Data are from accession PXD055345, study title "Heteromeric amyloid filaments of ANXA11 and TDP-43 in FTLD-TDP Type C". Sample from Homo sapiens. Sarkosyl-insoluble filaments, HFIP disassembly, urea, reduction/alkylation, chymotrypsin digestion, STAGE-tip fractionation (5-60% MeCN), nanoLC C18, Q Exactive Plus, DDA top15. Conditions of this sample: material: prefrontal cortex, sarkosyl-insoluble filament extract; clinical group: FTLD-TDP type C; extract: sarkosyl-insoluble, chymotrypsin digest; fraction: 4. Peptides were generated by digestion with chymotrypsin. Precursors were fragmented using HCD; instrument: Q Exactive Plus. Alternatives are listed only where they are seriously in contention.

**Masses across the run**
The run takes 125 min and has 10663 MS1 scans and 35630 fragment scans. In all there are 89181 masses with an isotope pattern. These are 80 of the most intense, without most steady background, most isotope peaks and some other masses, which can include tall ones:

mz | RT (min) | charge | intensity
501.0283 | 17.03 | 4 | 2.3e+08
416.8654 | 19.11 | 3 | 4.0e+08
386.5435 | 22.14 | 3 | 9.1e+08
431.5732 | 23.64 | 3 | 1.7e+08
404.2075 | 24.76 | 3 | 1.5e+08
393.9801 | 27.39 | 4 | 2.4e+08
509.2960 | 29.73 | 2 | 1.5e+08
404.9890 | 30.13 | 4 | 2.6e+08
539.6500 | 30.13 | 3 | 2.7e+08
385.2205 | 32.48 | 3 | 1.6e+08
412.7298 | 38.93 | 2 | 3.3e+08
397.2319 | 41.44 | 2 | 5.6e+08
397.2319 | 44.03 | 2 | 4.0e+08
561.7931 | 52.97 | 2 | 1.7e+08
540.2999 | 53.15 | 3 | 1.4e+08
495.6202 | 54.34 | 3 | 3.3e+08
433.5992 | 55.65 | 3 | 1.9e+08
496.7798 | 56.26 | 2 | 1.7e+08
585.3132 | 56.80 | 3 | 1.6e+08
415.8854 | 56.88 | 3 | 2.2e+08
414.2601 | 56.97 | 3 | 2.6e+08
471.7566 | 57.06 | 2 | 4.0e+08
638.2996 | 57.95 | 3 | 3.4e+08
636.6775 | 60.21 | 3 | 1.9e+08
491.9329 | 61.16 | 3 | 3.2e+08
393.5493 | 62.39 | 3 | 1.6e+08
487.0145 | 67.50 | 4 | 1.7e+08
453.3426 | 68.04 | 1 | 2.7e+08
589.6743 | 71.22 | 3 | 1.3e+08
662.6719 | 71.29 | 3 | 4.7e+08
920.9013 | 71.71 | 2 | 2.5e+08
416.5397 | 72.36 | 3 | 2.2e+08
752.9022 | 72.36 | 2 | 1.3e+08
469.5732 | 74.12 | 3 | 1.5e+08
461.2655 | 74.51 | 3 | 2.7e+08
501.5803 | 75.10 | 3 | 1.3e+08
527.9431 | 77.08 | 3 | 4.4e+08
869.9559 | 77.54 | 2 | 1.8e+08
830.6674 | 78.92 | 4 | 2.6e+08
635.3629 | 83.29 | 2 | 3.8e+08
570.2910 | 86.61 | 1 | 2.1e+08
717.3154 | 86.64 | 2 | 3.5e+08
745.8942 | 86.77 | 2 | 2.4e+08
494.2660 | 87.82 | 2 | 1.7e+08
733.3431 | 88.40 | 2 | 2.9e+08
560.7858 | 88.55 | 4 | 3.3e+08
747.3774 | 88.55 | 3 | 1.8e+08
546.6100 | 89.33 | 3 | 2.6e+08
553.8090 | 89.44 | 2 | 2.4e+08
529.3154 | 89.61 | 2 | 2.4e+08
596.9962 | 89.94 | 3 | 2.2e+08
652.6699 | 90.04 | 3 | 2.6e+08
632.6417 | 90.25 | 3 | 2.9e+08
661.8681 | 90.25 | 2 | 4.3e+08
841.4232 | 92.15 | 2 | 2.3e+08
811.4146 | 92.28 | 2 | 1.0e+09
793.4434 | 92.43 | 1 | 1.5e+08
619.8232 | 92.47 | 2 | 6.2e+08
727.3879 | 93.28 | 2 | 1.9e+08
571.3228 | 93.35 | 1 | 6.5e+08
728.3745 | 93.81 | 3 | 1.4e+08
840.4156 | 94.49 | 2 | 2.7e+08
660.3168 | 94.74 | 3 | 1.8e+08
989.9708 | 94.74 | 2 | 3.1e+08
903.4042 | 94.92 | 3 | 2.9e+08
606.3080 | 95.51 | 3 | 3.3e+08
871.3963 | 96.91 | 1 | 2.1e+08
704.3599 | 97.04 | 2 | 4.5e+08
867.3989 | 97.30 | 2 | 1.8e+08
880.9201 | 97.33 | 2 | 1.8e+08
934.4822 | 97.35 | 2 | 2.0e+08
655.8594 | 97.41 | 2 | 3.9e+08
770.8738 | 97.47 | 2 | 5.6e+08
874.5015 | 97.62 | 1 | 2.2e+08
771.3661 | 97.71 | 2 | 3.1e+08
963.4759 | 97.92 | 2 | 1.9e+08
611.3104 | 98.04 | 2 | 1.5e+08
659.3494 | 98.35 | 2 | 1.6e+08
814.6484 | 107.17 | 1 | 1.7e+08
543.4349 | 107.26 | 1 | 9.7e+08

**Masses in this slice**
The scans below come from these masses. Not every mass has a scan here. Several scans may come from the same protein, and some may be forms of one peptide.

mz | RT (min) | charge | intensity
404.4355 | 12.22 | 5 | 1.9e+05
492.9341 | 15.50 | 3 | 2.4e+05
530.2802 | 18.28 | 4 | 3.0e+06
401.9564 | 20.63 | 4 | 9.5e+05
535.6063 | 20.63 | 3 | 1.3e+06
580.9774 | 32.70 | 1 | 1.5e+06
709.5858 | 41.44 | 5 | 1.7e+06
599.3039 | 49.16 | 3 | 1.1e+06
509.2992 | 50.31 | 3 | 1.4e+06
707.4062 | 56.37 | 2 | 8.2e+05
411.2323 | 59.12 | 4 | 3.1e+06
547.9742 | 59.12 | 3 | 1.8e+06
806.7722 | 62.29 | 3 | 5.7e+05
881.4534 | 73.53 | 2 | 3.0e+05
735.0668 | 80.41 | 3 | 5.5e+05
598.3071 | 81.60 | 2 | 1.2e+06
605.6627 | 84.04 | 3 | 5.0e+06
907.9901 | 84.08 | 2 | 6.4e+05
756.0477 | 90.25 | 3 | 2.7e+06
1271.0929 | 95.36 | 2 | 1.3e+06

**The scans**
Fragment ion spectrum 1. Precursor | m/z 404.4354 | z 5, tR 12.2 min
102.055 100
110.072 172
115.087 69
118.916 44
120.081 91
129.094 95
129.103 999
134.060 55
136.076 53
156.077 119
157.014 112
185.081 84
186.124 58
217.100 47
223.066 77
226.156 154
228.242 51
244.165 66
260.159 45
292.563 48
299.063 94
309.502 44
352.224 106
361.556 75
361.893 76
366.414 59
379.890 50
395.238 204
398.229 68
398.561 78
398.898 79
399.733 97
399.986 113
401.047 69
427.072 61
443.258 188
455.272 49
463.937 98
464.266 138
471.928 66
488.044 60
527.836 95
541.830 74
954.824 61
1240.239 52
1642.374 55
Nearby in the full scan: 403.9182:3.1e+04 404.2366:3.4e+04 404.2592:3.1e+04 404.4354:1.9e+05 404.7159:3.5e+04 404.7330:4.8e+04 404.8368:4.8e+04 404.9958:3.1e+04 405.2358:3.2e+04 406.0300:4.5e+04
Proposed peptides: unknown

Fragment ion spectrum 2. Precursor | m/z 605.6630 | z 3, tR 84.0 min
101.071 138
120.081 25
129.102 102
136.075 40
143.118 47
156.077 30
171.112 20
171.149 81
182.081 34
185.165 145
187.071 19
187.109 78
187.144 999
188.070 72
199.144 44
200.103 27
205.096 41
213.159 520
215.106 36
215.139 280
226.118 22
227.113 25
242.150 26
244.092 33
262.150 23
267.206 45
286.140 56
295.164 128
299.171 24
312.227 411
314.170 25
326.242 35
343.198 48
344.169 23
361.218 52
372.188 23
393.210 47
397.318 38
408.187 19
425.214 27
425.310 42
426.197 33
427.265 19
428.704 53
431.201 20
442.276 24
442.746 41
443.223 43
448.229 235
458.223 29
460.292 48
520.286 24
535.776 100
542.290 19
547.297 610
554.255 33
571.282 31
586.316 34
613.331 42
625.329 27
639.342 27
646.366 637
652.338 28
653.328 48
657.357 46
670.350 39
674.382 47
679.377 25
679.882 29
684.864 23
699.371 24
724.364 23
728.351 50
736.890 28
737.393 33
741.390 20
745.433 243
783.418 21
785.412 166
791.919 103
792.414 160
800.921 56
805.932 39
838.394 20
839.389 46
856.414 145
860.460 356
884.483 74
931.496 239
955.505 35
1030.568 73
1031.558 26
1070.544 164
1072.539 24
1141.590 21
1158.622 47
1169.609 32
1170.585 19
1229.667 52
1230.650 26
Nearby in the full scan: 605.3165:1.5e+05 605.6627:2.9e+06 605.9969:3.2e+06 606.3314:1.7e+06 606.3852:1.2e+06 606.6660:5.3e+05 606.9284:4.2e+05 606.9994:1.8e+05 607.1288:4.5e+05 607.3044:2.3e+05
Proposed peptides:
#1 TLQDKAQVADVVVSRW 0.99
Peak annotations:
Q immonium 101.071
internal VA-CO 143.118
internal VA 171.112
internal VV-CO 171.149
internal AD 187.071
internal VS 187.109
a2 187.144
internal VV 199.144
internal AQ 200.103
y1 205.096
b2 215.139
internal LQ 242.150
internal QD 244.092
internal VAD 286.140
internal AQV 299.171
internal DVV 314.170
b3 343.198
y2-NH3 344.169
internal QDK 372.188
b7++ 393.210
internal KAQV 427.265
y3-NH3 431.201
internal VVSR 442.276
b8++ 442.746
internal QDKA 443.223
y3 448.229
b4 458.223
b10++ 535.776
y4 547.297
b5 586.316
b6-H2O 639.342
y5 646.366
b6 657.357
y12++ 679.377
y12++ 13C 679.882
y13++ 736.890
y13++ 13C 737.393
y6 745.433
b7 785.412
y14-H2O++ 791.919
y14-NH3++ 792.414
y14++ 800.921
y7 860.460
b8 884.483
y8 931.496
y9 1030.568
b10 1070.544
y10-NH3 1141.590
y10 1158.622
b11 1169.609
y11 1229.667

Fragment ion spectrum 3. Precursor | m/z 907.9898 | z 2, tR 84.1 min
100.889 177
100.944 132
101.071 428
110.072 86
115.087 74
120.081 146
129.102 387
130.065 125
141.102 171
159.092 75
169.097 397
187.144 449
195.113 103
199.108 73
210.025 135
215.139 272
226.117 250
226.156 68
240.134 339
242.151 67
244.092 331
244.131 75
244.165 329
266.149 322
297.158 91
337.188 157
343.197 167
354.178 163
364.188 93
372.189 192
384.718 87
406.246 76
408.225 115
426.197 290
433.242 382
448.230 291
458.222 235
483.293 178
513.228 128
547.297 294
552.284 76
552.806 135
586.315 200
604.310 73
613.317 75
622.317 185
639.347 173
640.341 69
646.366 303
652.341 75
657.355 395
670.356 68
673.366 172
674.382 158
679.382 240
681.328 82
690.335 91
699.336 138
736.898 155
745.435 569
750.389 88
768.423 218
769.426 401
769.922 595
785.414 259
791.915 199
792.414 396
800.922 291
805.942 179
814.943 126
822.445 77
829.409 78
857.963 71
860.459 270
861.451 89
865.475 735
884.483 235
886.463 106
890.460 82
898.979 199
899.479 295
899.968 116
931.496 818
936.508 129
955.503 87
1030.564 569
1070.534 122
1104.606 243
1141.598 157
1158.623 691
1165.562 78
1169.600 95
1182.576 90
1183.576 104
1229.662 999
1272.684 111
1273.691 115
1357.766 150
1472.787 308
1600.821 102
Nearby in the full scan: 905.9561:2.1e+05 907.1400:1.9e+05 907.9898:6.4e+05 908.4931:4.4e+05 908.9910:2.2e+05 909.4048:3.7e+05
The same neutral mass as scan 2, at another charge and at about the same time. Recurring here: scan 2's y7, y8, y9, y10, y11, y12++, y13++ and y14++.
Proposed peptides:
#1 TLQDKAQVADVVVSRW 0.99
Peak annotations:
Q immonium 101.071
W immonium 159.092
a2 187.144
b2 215.139
internal LQ 242.151
internal QD 244.092
internal DK 244.131
b3 343.197
internal QDK 372.189
y3 448.230
b4 458.222
y4 547.297
b5 586.315
b6-H2O 639.347
y5 646.366
b6 657.355
y12++ 679.382
y13++ 736.898
y6 745.435
b7 785.414
y14-H2O++ 791.915
y14-NH3++ 792.414
y14++ 800.922
b15++ 805.942
y7 860.459
b8 884.483
precursor-H2O++ 898.979
precursor-NH3++ 899.479
y8 931.496
y9 1030.564
b10 1070.534
y10-NH3 1141.598
y10 1158.623
b11 1169.600
y11 1229.662
y12 1357.766
y13 1472.787
y14 1600.821

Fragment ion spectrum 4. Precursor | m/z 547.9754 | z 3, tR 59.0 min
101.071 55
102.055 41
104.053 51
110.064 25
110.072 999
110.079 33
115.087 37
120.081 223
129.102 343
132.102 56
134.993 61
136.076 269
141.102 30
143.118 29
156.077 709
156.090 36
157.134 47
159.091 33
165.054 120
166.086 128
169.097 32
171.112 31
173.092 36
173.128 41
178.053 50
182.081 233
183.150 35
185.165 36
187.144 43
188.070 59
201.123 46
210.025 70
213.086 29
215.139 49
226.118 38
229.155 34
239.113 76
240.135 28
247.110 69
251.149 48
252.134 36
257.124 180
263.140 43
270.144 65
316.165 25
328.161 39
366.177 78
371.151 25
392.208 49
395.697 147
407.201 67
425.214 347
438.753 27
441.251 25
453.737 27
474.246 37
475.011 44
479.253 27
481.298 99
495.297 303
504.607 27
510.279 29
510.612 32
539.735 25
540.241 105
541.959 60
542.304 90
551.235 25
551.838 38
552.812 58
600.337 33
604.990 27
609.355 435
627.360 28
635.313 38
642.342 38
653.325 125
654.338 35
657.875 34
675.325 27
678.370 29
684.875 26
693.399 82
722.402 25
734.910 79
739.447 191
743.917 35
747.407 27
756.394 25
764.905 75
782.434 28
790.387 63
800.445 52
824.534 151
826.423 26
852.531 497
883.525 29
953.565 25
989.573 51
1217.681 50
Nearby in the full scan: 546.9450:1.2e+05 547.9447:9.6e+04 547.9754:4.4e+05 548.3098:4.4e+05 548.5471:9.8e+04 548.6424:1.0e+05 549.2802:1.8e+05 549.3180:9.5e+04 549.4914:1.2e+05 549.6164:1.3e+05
Proposed peptides:
#1 LPTRVTAIHIDPATH 0.99
Peak annotations:
H immonium 110.072
internal PA-CO 141.102
y1 156.077
internal PA 169.097
internal TA 173.092
internal VT-CO 173.128
a2 183.150
internal VT 201.123
internal DP 213.086
y2-H2O 239.113
internal IH 251.149
internal PAT-H2O 252.134
y2 257.124
internal PAT 270.144
y3 328.161
internal HID 366.177
y7++ 395.697
y4-H2O 407.201
y4 425.214
b9++ 495.297
y14+++ 510.279
y14+++ 13C 510.612
y5 540.241
precursor-NH3+++ 542.304
b10++ 551.838
b11++ 609.355
y6-H2O 635.313
y6 653.325
b12++ 657.875
b13++ 693.399
b14-H2O++ 734.910
b7 739.447
b14++ 743.917
y14-NH3++ 756.394
y14++ 764.905
y7 790.387
a8 824.534
b8 852.531

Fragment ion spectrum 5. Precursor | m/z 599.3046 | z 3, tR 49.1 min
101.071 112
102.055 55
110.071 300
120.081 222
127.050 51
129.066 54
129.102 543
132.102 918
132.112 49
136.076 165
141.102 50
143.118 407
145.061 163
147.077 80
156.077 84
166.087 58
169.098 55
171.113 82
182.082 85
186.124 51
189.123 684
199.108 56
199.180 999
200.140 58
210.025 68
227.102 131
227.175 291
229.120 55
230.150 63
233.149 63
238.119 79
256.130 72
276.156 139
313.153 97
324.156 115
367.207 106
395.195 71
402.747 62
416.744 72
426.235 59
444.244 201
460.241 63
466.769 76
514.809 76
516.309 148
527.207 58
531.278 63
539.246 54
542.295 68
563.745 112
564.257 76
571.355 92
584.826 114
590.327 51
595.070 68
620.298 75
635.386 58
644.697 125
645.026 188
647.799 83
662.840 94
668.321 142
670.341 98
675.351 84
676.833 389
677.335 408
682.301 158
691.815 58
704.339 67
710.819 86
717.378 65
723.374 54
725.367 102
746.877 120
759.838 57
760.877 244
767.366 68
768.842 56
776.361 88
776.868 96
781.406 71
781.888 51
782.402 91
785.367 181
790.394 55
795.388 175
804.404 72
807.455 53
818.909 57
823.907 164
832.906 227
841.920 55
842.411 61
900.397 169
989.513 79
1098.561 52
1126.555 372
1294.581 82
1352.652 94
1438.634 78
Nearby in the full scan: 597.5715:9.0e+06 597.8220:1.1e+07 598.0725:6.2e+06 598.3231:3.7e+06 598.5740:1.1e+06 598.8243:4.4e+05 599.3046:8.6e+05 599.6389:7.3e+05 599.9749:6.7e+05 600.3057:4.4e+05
Proposed peptides:
#1 LIGSTKSNMGHPEPASGL 0.99
Peak annotations:
E immonium 102.055
H immonium 110.071
internal GS-H2O 127.050
y1 132.102
internal PA-CO 141.102
internal GS 145.061
internal PA 169.098
y2-H2O 171.113
y2 189.123
internal PE-CO 199.108
a2 199.180
internal PE 227.102
b2 227.175
internal TK 230.150
internal PAS-H2O 238.119
internal PAS 256.130
y3 276.156
internal PEP 324.156
y8-H2O++ 395.195
y5-H2O 426.235
y5 444.244
internal PEPASG 539.246
b13-NH3++ 668.321
y7 670.341
b13++ 676.833
b13++ 13C 677.335
y14-H2O++ 704.339
b14++ 725.367
b15++ 760.877
y16-H2O++ 776.361
y16-NH3++ 776.868
y16++ 785.367
b16-H2O++ 795.388
b16++ 804.404
b17-H2O++ 823.907
b17++ 832.906
y17++ 841.920
b10 989.513
b11 1126.555
b13 1352.652

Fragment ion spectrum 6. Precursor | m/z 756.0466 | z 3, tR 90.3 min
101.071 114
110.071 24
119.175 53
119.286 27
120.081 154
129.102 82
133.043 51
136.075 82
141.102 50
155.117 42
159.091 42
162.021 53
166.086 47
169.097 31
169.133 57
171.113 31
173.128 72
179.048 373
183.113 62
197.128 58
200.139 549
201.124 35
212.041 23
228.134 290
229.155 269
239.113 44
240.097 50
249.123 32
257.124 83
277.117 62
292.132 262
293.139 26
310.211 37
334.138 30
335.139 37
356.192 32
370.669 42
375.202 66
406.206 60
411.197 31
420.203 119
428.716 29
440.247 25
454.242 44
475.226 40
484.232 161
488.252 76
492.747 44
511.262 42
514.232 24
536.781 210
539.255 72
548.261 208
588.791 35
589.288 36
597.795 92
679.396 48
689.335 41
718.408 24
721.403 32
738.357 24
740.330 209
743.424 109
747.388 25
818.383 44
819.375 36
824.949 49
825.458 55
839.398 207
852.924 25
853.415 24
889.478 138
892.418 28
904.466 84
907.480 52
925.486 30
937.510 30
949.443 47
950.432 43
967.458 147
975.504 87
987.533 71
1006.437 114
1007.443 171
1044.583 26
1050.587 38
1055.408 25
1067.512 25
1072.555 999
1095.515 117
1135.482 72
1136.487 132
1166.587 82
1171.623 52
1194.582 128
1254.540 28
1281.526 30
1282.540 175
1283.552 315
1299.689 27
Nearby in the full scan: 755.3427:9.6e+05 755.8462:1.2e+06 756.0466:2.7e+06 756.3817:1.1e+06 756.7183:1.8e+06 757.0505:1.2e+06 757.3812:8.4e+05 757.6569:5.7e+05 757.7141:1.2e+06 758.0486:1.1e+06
Proposed peptides:
#1 GGERGGPEVQQVPAGERPLWF 0.99
Peak annotations:
Q immonium 101.071
F immonium 120.081
W immonium 159.091
y1 166.086
internal VQQ 356.192
b8++ 370.669
b9-H2O++ 411.197
b9++ 420.203
b10-H2O++ 475.226
b10++ 484.232
y8++ 488.252
internal PAGER 511.262
b6 514.232
y9++ 536.781
b11-H2O++ 539.255
b11++ 548.261
b12-H2O++ 588.791
b12-NH3++ 589.288
b12++ 597.795
y5 718.408
b8 740.330
b9 839.398
b17++ 852.924
y7 904.466
b10-H2O 949.443
b10-NH3 950.432
b10 967.458
y8 975.504
y9 1072.555
b11 1095.515
a12 1166.587
y10 1171.623
b12 1194.582
y11 1299.689

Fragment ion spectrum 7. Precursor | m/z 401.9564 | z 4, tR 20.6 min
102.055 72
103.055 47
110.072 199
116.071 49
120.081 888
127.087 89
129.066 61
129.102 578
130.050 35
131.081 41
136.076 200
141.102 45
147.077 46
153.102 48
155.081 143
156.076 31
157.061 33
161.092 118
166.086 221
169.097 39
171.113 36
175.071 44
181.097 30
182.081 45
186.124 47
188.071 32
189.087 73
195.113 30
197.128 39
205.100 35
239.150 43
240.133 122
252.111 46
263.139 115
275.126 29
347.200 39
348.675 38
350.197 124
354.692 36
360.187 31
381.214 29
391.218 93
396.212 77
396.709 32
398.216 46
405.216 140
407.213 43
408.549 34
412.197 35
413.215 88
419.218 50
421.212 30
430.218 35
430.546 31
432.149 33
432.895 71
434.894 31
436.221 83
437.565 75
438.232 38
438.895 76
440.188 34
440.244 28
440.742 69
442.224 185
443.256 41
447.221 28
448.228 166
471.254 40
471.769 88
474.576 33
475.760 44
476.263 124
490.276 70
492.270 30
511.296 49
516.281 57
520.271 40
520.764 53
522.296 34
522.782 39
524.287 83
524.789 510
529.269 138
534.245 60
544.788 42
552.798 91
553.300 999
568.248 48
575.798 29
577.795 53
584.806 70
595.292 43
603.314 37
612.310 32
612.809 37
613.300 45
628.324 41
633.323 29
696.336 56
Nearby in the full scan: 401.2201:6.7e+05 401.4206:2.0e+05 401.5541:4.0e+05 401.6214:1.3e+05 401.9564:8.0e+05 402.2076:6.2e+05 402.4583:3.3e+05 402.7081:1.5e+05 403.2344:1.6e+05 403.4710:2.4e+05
Proposed peptides:
#1 TSNHQKISSGKSSPF 0.99
Peak annotations:
H immonium 110.072
F immonium 120.081
a2 161.092
y1 166.086
b2 189.087
y2 263.139
b6++ 348.675
internal SSGK 360.187
b7-H2O++ 396.212
b7++ 405.216
b12+++ 419.218
y12+++ 434.894
b4 440.188
b13+++ 448.228
b10++ 520.764
b5 568.248
b11-H2O++ 575.798
b11++ 584.806
b12++ 628.324
b6 696.336

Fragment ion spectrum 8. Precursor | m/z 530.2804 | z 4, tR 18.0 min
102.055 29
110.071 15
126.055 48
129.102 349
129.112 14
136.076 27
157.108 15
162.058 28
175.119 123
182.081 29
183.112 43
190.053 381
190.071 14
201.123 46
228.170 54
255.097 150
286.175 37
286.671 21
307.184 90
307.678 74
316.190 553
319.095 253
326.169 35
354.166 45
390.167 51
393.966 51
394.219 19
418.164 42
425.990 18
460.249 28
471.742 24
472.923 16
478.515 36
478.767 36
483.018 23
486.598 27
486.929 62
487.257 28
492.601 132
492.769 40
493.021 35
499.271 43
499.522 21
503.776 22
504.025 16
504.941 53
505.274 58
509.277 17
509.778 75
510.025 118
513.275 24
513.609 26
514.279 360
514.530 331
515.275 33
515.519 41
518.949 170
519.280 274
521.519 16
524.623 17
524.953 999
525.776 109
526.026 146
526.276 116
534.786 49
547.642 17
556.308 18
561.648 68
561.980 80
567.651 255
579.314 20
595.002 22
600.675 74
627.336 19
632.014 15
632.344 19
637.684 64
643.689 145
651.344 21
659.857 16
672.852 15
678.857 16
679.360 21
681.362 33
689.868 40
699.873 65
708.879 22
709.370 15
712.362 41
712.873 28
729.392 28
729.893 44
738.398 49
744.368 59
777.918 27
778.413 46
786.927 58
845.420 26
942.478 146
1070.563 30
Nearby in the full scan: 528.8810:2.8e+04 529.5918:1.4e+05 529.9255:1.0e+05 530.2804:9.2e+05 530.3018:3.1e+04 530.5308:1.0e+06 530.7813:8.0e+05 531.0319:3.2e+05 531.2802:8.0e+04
Proposed peptides: not identified

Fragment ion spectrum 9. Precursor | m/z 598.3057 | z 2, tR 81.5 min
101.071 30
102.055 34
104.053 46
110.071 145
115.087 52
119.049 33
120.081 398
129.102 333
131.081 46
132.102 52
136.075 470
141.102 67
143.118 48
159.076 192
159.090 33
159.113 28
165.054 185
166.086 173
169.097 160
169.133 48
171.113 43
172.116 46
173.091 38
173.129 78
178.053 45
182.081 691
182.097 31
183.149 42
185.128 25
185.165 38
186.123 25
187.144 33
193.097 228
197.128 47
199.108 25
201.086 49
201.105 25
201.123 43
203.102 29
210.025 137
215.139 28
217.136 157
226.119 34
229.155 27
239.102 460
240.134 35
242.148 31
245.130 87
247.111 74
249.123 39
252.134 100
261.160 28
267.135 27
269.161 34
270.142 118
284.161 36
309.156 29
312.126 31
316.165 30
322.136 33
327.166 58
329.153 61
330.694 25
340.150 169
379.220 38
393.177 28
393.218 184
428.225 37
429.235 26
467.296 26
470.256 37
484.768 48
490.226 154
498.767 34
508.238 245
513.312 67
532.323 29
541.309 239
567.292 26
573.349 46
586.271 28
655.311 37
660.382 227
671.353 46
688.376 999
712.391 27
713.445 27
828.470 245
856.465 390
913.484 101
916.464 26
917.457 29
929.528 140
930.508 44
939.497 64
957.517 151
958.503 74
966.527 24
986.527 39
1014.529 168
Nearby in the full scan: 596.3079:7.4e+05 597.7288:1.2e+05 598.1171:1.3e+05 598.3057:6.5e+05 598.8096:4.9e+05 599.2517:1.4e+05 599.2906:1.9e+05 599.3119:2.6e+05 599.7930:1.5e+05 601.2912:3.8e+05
Proposed peptides:
#1 DGRVLFPATGY 0.99
Peak annotations:
F immonium 120.081
internal TG-CO 131.081
Y immonium 136.075
internal PA-CO 141.102
internal TG 159.076
internal PA 169.097
internal AT 173.091
y1 182.081
y2 239.102
internal FP 245.130
internal PAT-H2O 252.134
internal LF 261.160
internal PAT 270.142
b3-NH3 312.126
internal FPA 316.165
y3-H2O 322.136
internal PATG 327.166
b3 329.153
y3 340.150
y4-H2O 393.177
b7++ 393.218
b4 428.225
b9-H2O++ 470.256
y5-H2O 490.226
b10-H2O++ 498.767
y5 508.238
a5 513.312
b5 541.309
y6 655.311
a6 660.382
b6-NH3 671.353
b6 688.376
a8 828.470
b8 856.465
b9-H2O 939.497
b9 957.517
b10 1014.529

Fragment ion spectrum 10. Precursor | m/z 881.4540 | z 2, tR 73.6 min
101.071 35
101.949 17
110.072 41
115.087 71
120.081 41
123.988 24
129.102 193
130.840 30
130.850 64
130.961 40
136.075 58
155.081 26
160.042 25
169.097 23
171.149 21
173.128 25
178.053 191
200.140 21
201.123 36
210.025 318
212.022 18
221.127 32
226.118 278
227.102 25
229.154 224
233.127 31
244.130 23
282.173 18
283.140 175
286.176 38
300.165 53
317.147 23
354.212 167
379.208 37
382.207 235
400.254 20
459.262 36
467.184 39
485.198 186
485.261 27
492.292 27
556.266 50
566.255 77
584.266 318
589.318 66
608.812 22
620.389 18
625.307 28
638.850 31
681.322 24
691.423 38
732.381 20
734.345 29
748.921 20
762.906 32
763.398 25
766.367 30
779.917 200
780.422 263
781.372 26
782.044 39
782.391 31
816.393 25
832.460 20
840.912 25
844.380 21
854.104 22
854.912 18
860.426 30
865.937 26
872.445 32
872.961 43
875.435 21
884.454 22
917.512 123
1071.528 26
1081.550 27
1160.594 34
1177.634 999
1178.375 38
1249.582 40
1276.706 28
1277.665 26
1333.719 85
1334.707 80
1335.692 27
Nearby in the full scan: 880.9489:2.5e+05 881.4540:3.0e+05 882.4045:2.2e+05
Proposed peptides: not identified

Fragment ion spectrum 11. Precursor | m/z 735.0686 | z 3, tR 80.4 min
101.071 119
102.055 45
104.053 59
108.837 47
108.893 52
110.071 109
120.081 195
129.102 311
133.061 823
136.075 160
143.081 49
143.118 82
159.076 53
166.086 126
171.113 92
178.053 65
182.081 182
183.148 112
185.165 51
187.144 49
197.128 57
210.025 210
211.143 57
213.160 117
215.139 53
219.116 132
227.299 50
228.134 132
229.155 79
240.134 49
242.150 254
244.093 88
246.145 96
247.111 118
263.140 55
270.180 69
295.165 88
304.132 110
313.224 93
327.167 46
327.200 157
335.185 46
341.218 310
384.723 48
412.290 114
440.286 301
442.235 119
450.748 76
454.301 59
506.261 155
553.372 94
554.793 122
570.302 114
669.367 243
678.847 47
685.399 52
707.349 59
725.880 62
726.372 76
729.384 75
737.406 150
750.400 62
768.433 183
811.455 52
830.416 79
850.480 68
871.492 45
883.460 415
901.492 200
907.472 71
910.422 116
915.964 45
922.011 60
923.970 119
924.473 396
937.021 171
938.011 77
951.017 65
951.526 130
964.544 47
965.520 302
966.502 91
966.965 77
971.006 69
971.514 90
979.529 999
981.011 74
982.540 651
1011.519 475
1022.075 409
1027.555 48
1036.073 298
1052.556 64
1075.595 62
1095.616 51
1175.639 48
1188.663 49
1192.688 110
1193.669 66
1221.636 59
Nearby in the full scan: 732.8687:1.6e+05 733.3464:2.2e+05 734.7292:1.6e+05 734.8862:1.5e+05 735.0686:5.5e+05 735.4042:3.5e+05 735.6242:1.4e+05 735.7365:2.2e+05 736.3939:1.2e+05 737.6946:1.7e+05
Proposed peptides:
#1 DGRLQVVDQPLPVRGGNVGIN 0.99
Peak annotations:
Q immonium 101.071
y1 133.061
internal GI-CO 143.118
internal GI 171.113
internal PL-CO 183.148
internal PV 197.128
internal PL 211.143
y2-H2O 228.134
internal LQ 242.150
internal DQ 244.093
y2 246.145
internal VGI 270.180
internal QVV 327.200
b6++ 335.185
internal LQV 341.218
b7++ 384.723
internal LQVV 440.286
b4 442.235
b9++ 506.261
b10++ 554.793
b5 570.302
b6 669.367
precursor-NH3+++ 729.384
b7 768.433
b8 883.460
b17++ 901.492
y18++ 938.011
b18++ 951.017
b18++ 13C 951.526
y10-NH3 965.520
b19-NH3++ 971.006
b19-NH3++ 13C 971.514
b19++ 979.529
y10 982.540
b9 1011.519
b20-NH3++ 1027.555
b20++ 1036.073
y11 1095.616
y12-NH3 1175.639
y12 1192.688
b11 1221.636

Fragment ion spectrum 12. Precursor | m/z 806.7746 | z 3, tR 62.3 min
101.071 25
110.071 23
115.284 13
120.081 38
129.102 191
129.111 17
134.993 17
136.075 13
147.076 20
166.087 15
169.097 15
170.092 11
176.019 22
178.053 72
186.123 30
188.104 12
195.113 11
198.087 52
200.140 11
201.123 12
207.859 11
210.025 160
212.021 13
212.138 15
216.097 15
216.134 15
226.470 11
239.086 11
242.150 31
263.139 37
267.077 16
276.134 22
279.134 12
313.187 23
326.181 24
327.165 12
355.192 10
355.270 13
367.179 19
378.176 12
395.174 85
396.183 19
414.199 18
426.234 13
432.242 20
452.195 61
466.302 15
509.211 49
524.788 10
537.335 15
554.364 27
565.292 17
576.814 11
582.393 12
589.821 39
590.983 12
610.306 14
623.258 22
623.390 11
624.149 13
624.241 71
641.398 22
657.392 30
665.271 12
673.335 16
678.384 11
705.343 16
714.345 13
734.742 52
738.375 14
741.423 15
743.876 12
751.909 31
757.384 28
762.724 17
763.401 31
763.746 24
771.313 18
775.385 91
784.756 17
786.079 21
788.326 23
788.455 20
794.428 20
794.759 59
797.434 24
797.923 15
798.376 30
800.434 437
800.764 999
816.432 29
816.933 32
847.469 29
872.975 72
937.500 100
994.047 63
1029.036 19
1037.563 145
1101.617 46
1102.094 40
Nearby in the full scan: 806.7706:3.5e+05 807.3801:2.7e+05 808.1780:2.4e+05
Proposed peptides: unidentified

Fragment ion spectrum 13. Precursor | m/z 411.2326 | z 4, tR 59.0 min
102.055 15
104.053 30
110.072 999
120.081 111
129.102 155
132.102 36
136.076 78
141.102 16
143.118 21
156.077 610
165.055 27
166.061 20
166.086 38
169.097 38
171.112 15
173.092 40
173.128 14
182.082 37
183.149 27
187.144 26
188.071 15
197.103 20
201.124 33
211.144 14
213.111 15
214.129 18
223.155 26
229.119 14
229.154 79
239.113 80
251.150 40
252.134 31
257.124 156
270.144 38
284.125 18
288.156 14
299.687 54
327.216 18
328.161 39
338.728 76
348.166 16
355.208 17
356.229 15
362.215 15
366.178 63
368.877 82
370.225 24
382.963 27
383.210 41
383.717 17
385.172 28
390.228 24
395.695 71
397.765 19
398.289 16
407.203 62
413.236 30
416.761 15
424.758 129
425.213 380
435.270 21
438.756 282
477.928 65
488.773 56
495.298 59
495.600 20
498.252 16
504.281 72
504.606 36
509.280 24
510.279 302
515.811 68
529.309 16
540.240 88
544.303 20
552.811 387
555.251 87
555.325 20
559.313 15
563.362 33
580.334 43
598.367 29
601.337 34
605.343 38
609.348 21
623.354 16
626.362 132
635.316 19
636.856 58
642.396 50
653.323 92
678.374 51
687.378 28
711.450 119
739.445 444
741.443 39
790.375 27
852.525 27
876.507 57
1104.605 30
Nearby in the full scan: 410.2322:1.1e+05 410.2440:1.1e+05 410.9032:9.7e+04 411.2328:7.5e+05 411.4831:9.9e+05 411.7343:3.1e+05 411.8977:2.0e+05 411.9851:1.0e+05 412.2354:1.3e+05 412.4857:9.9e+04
Same neutral mass as scan 4, at another charge and at about the same time. Recurring here: that scan's y2, y3, y4, y5, y6, y7, y7++ and y14+++.
Proposed peptides:
#1 LPTRVTAIHIDPATH 0.99
Peak annotations:
H immonium 110.072
internal PA-CO 141.102
y1 156.077
internal PA 169.097
internal TA 173.092
internal VT-CO 173.128
a2 183.149
internal VT 201.124
b2 211.144
y4++ 213.111
internal IH-CO 223.155
internal ID 229.119
y2-H2O 239.113
internal IH 251.150
internal PAT-H2O 252.134
y2 257.124
internal PAT 270.144
internal DPA 284.125
y3 328.161
internal PTR 355.208
internal HID 366.178
b7++ 370.225
y14++++ 382.963
y14++++ 13C 383.210
internal DPAT 385.172
y7++ 395.695
y4-H2O 407.203
y4 425.213
internal AIHI 435.270
y13+++ 477.928
b9++ 495.298
y14+++ 510.279
y5 540.240
internal PTRVT 555.325
b11++ 609.348
internal PTRVTA 626.362
y6-H2O 635.316
y6 653.323
a7 711.450
b7 739.445
y7 790.375
b8 852.525

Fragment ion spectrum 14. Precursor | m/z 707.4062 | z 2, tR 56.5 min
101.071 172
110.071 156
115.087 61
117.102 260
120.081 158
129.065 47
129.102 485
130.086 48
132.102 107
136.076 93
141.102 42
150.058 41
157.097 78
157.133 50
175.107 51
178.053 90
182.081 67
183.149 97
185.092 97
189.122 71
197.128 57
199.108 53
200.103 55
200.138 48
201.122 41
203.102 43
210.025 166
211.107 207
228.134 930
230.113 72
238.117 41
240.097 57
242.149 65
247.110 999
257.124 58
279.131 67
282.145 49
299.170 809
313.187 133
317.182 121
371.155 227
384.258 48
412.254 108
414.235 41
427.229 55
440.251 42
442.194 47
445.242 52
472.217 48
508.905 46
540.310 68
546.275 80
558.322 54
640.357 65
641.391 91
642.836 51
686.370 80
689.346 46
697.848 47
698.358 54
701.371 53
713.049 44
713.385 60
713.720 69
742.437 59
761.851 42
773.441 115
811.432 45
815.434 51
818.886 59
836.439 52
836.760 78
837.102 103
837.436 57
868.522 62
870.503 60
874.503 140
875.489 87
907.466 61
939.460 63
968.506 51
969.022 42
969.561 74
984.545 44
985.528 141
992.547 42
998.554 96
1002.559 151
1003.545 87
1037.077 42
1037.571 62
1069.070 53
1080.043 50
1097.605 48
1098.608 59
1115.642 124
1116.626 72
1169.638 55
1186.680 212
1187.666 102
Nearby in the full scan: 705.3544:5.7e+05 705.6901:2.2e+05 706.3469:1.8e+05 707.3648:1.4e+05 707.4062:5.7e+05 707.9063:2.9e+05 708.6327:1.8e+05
Proposed peptides:
#1 VQALQTKVTQQGL 0.99
Peak annotations:
Q immonium 101.071
y1 132.102
y2 189.122
a2 200.138
b2-NH3 211.107
b2 228.134
b3-NH3 282.145
b3 299.170
internal QAL 313.187
y3 317.182
a4 384.258
b4 412.254
internal ALQT 414.235
y4-H2O 427.229
y4 445.242
b5 540.310
y10++ 558.322
y7 773.441
b8 868.522
y8 874.503
b9 969.561
y9-H2O 984.545
y9-NH3 985.528
y9 1002.559
y10-NH3 1098.608
y10 1115.642
y11-NH3 1169.638
y11 1186.680

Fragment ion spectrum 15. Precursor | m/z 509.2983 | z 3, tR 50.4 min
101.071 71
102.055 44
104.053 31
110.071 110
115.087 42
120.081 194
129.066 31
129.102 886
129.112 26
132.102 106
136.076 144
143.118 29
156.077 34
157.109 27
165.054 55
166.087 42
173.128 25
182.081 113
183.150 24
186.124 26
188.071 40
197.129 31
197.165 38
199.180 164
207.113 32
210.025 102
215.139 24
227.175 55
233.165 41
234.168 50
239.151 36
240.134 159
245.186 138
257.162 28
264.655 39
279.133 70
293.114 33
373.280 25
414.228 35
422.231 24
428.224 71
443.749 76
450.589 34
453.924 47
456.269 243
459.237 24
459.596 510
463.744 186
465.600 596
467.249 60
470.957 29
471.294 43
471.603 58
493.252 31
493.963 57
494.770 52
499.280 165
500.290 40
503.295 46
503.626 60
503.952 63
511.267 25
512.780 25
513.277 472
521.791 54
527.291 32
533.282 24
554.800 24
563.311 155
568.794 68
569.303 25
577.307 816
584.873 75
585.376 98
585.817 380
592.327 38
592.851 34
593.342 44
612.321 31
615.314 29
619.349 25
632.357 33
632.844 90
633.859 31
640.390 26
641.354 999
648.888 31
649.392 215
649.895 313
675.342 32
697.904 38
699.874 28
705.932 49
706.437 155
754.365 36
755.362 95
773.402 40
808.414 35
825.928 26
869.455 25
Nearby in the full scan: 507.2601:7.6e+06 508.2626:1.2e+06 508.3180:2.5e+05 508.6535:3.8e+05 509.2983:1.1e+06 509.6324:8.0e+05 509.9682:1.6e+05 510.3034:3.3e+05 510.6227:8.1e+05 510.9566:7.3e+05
Proposed peptides:
#1 RASGRTPEAVQKLL 0.98
Peak annotations:
Q immonium 101.071
E immonium 102.055
a1 129.112
y1 132.102
y2-H2O 227.175
y2 245.186
b5++ 264.655
y3 373.280
b8++ 428.224
b9++ 463.744
precursor-H2O+++ 503.295
precursor-NH3+++ 503.626
b10++ 513.277
b11-NH3++ 568.794
b11++ 577.307
b6-NH3 612.321
b12-NH3++ 632.844
b12++ 641.354

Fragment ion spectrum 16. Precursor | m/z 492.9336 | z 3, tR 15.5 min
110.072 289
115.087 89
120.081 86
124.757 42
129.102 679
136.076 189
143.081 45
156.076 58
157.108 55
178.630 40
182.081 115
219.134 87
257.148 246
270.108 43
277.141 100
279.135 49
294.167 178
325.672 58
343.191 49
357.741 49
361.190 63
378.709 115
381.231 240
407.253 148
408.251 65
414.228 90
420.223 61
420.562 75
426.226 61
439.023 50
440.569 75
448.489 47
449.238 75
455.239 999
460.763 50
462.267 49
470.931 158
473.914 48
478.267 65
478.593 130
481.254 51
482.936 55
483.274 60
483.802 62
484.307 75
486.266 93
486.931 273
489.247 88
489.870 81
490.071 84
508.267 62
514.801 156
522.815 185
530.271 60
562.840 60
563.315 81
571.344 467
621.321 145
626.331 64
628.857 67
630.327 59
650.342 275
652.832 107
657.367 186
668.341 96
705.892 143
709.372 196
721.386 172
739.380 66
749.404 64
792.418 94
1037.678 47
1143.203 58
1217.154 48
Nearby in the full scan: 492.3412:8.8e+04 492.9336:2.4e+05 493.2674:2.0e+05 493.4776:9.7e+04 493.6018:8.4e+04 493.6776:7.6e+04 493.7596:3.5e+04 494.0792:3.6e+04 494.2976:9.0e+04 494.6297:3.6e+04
Proposed peptides:
#1 RRAEATAASTSRSL 0.99
Peak annotations:
b2++ 157.108
y2 219.134
b4++ 257.148
y6++ 325.672
b6++ 343.191
y7++ 361.190
b7++ 378.709
b8++ 414.228
y4 462.267
precursor-H2O+++ 486.931
b10++ 508.267
y5 563.315
b12-NH3++ 621.321
y6 650.342
b6-NH3 668.341
y7 721.386
b7-NH3 739.380
y8 792.418

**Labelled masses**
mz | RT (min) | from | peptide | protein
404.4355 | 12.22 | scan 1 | unknown | -
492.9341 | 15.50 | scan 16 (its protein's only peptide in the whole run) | RRAEATAASTSRSL | SNAP29 (rests on one peptide)
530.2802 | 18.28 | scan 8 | unknown | -
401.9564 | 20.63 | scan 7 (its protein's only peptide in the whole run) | TSNHQKISSGKSSPF | CAVIN2 (rests on one peptide)
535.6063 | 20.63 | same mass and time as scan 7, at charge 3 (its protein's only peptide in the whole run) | TSNHQKISSGKSSPF | CAVIN2 (rests on one peptide)
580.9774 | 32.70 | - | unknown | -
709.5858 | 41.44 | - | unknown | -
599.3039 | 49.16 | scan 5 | LIGSTKSNMGHPEPASGL | FASN
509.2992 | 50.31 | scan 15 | RASGRTPEAVQKLL | FASN
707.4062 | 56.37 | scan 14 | VQALQTKVTQQGL | FASN
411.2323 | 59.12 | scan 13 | LPTRVTAIHIDPATH | FASN
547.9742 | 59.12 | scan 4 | LPTRVTAIHIDPATH | FASN
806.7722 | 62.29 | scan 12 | unknown | -
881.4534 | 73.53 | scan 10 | unknown | -
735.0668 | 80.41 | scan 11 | DGRLQVVDQPLPVRGGNVGIN | FASN
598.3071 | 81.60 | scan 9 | DGRVLFPATGY | FASN
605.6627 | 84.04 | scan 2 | TLQDKAQVADVVVSRW | FASN
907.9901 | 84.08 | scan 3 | TLQDKAQVADVVVSRW | FASN
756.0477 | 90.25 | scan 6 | GGERGGPEVQQVPAGERPLWF | FASN
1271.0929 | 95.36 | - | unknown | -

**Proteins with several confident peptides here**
- Scans 2, 3, 4, 5, 6, 9, 11, 13, 14 and 15: 8 peptides of Fatty acid synthase (FASN, P49327). These scans cover residues 321-338, 371-391, 425-438, 474-494, 881-891, 1048-1062, 1068-1083 and 1145-1157 of its 2511 residues.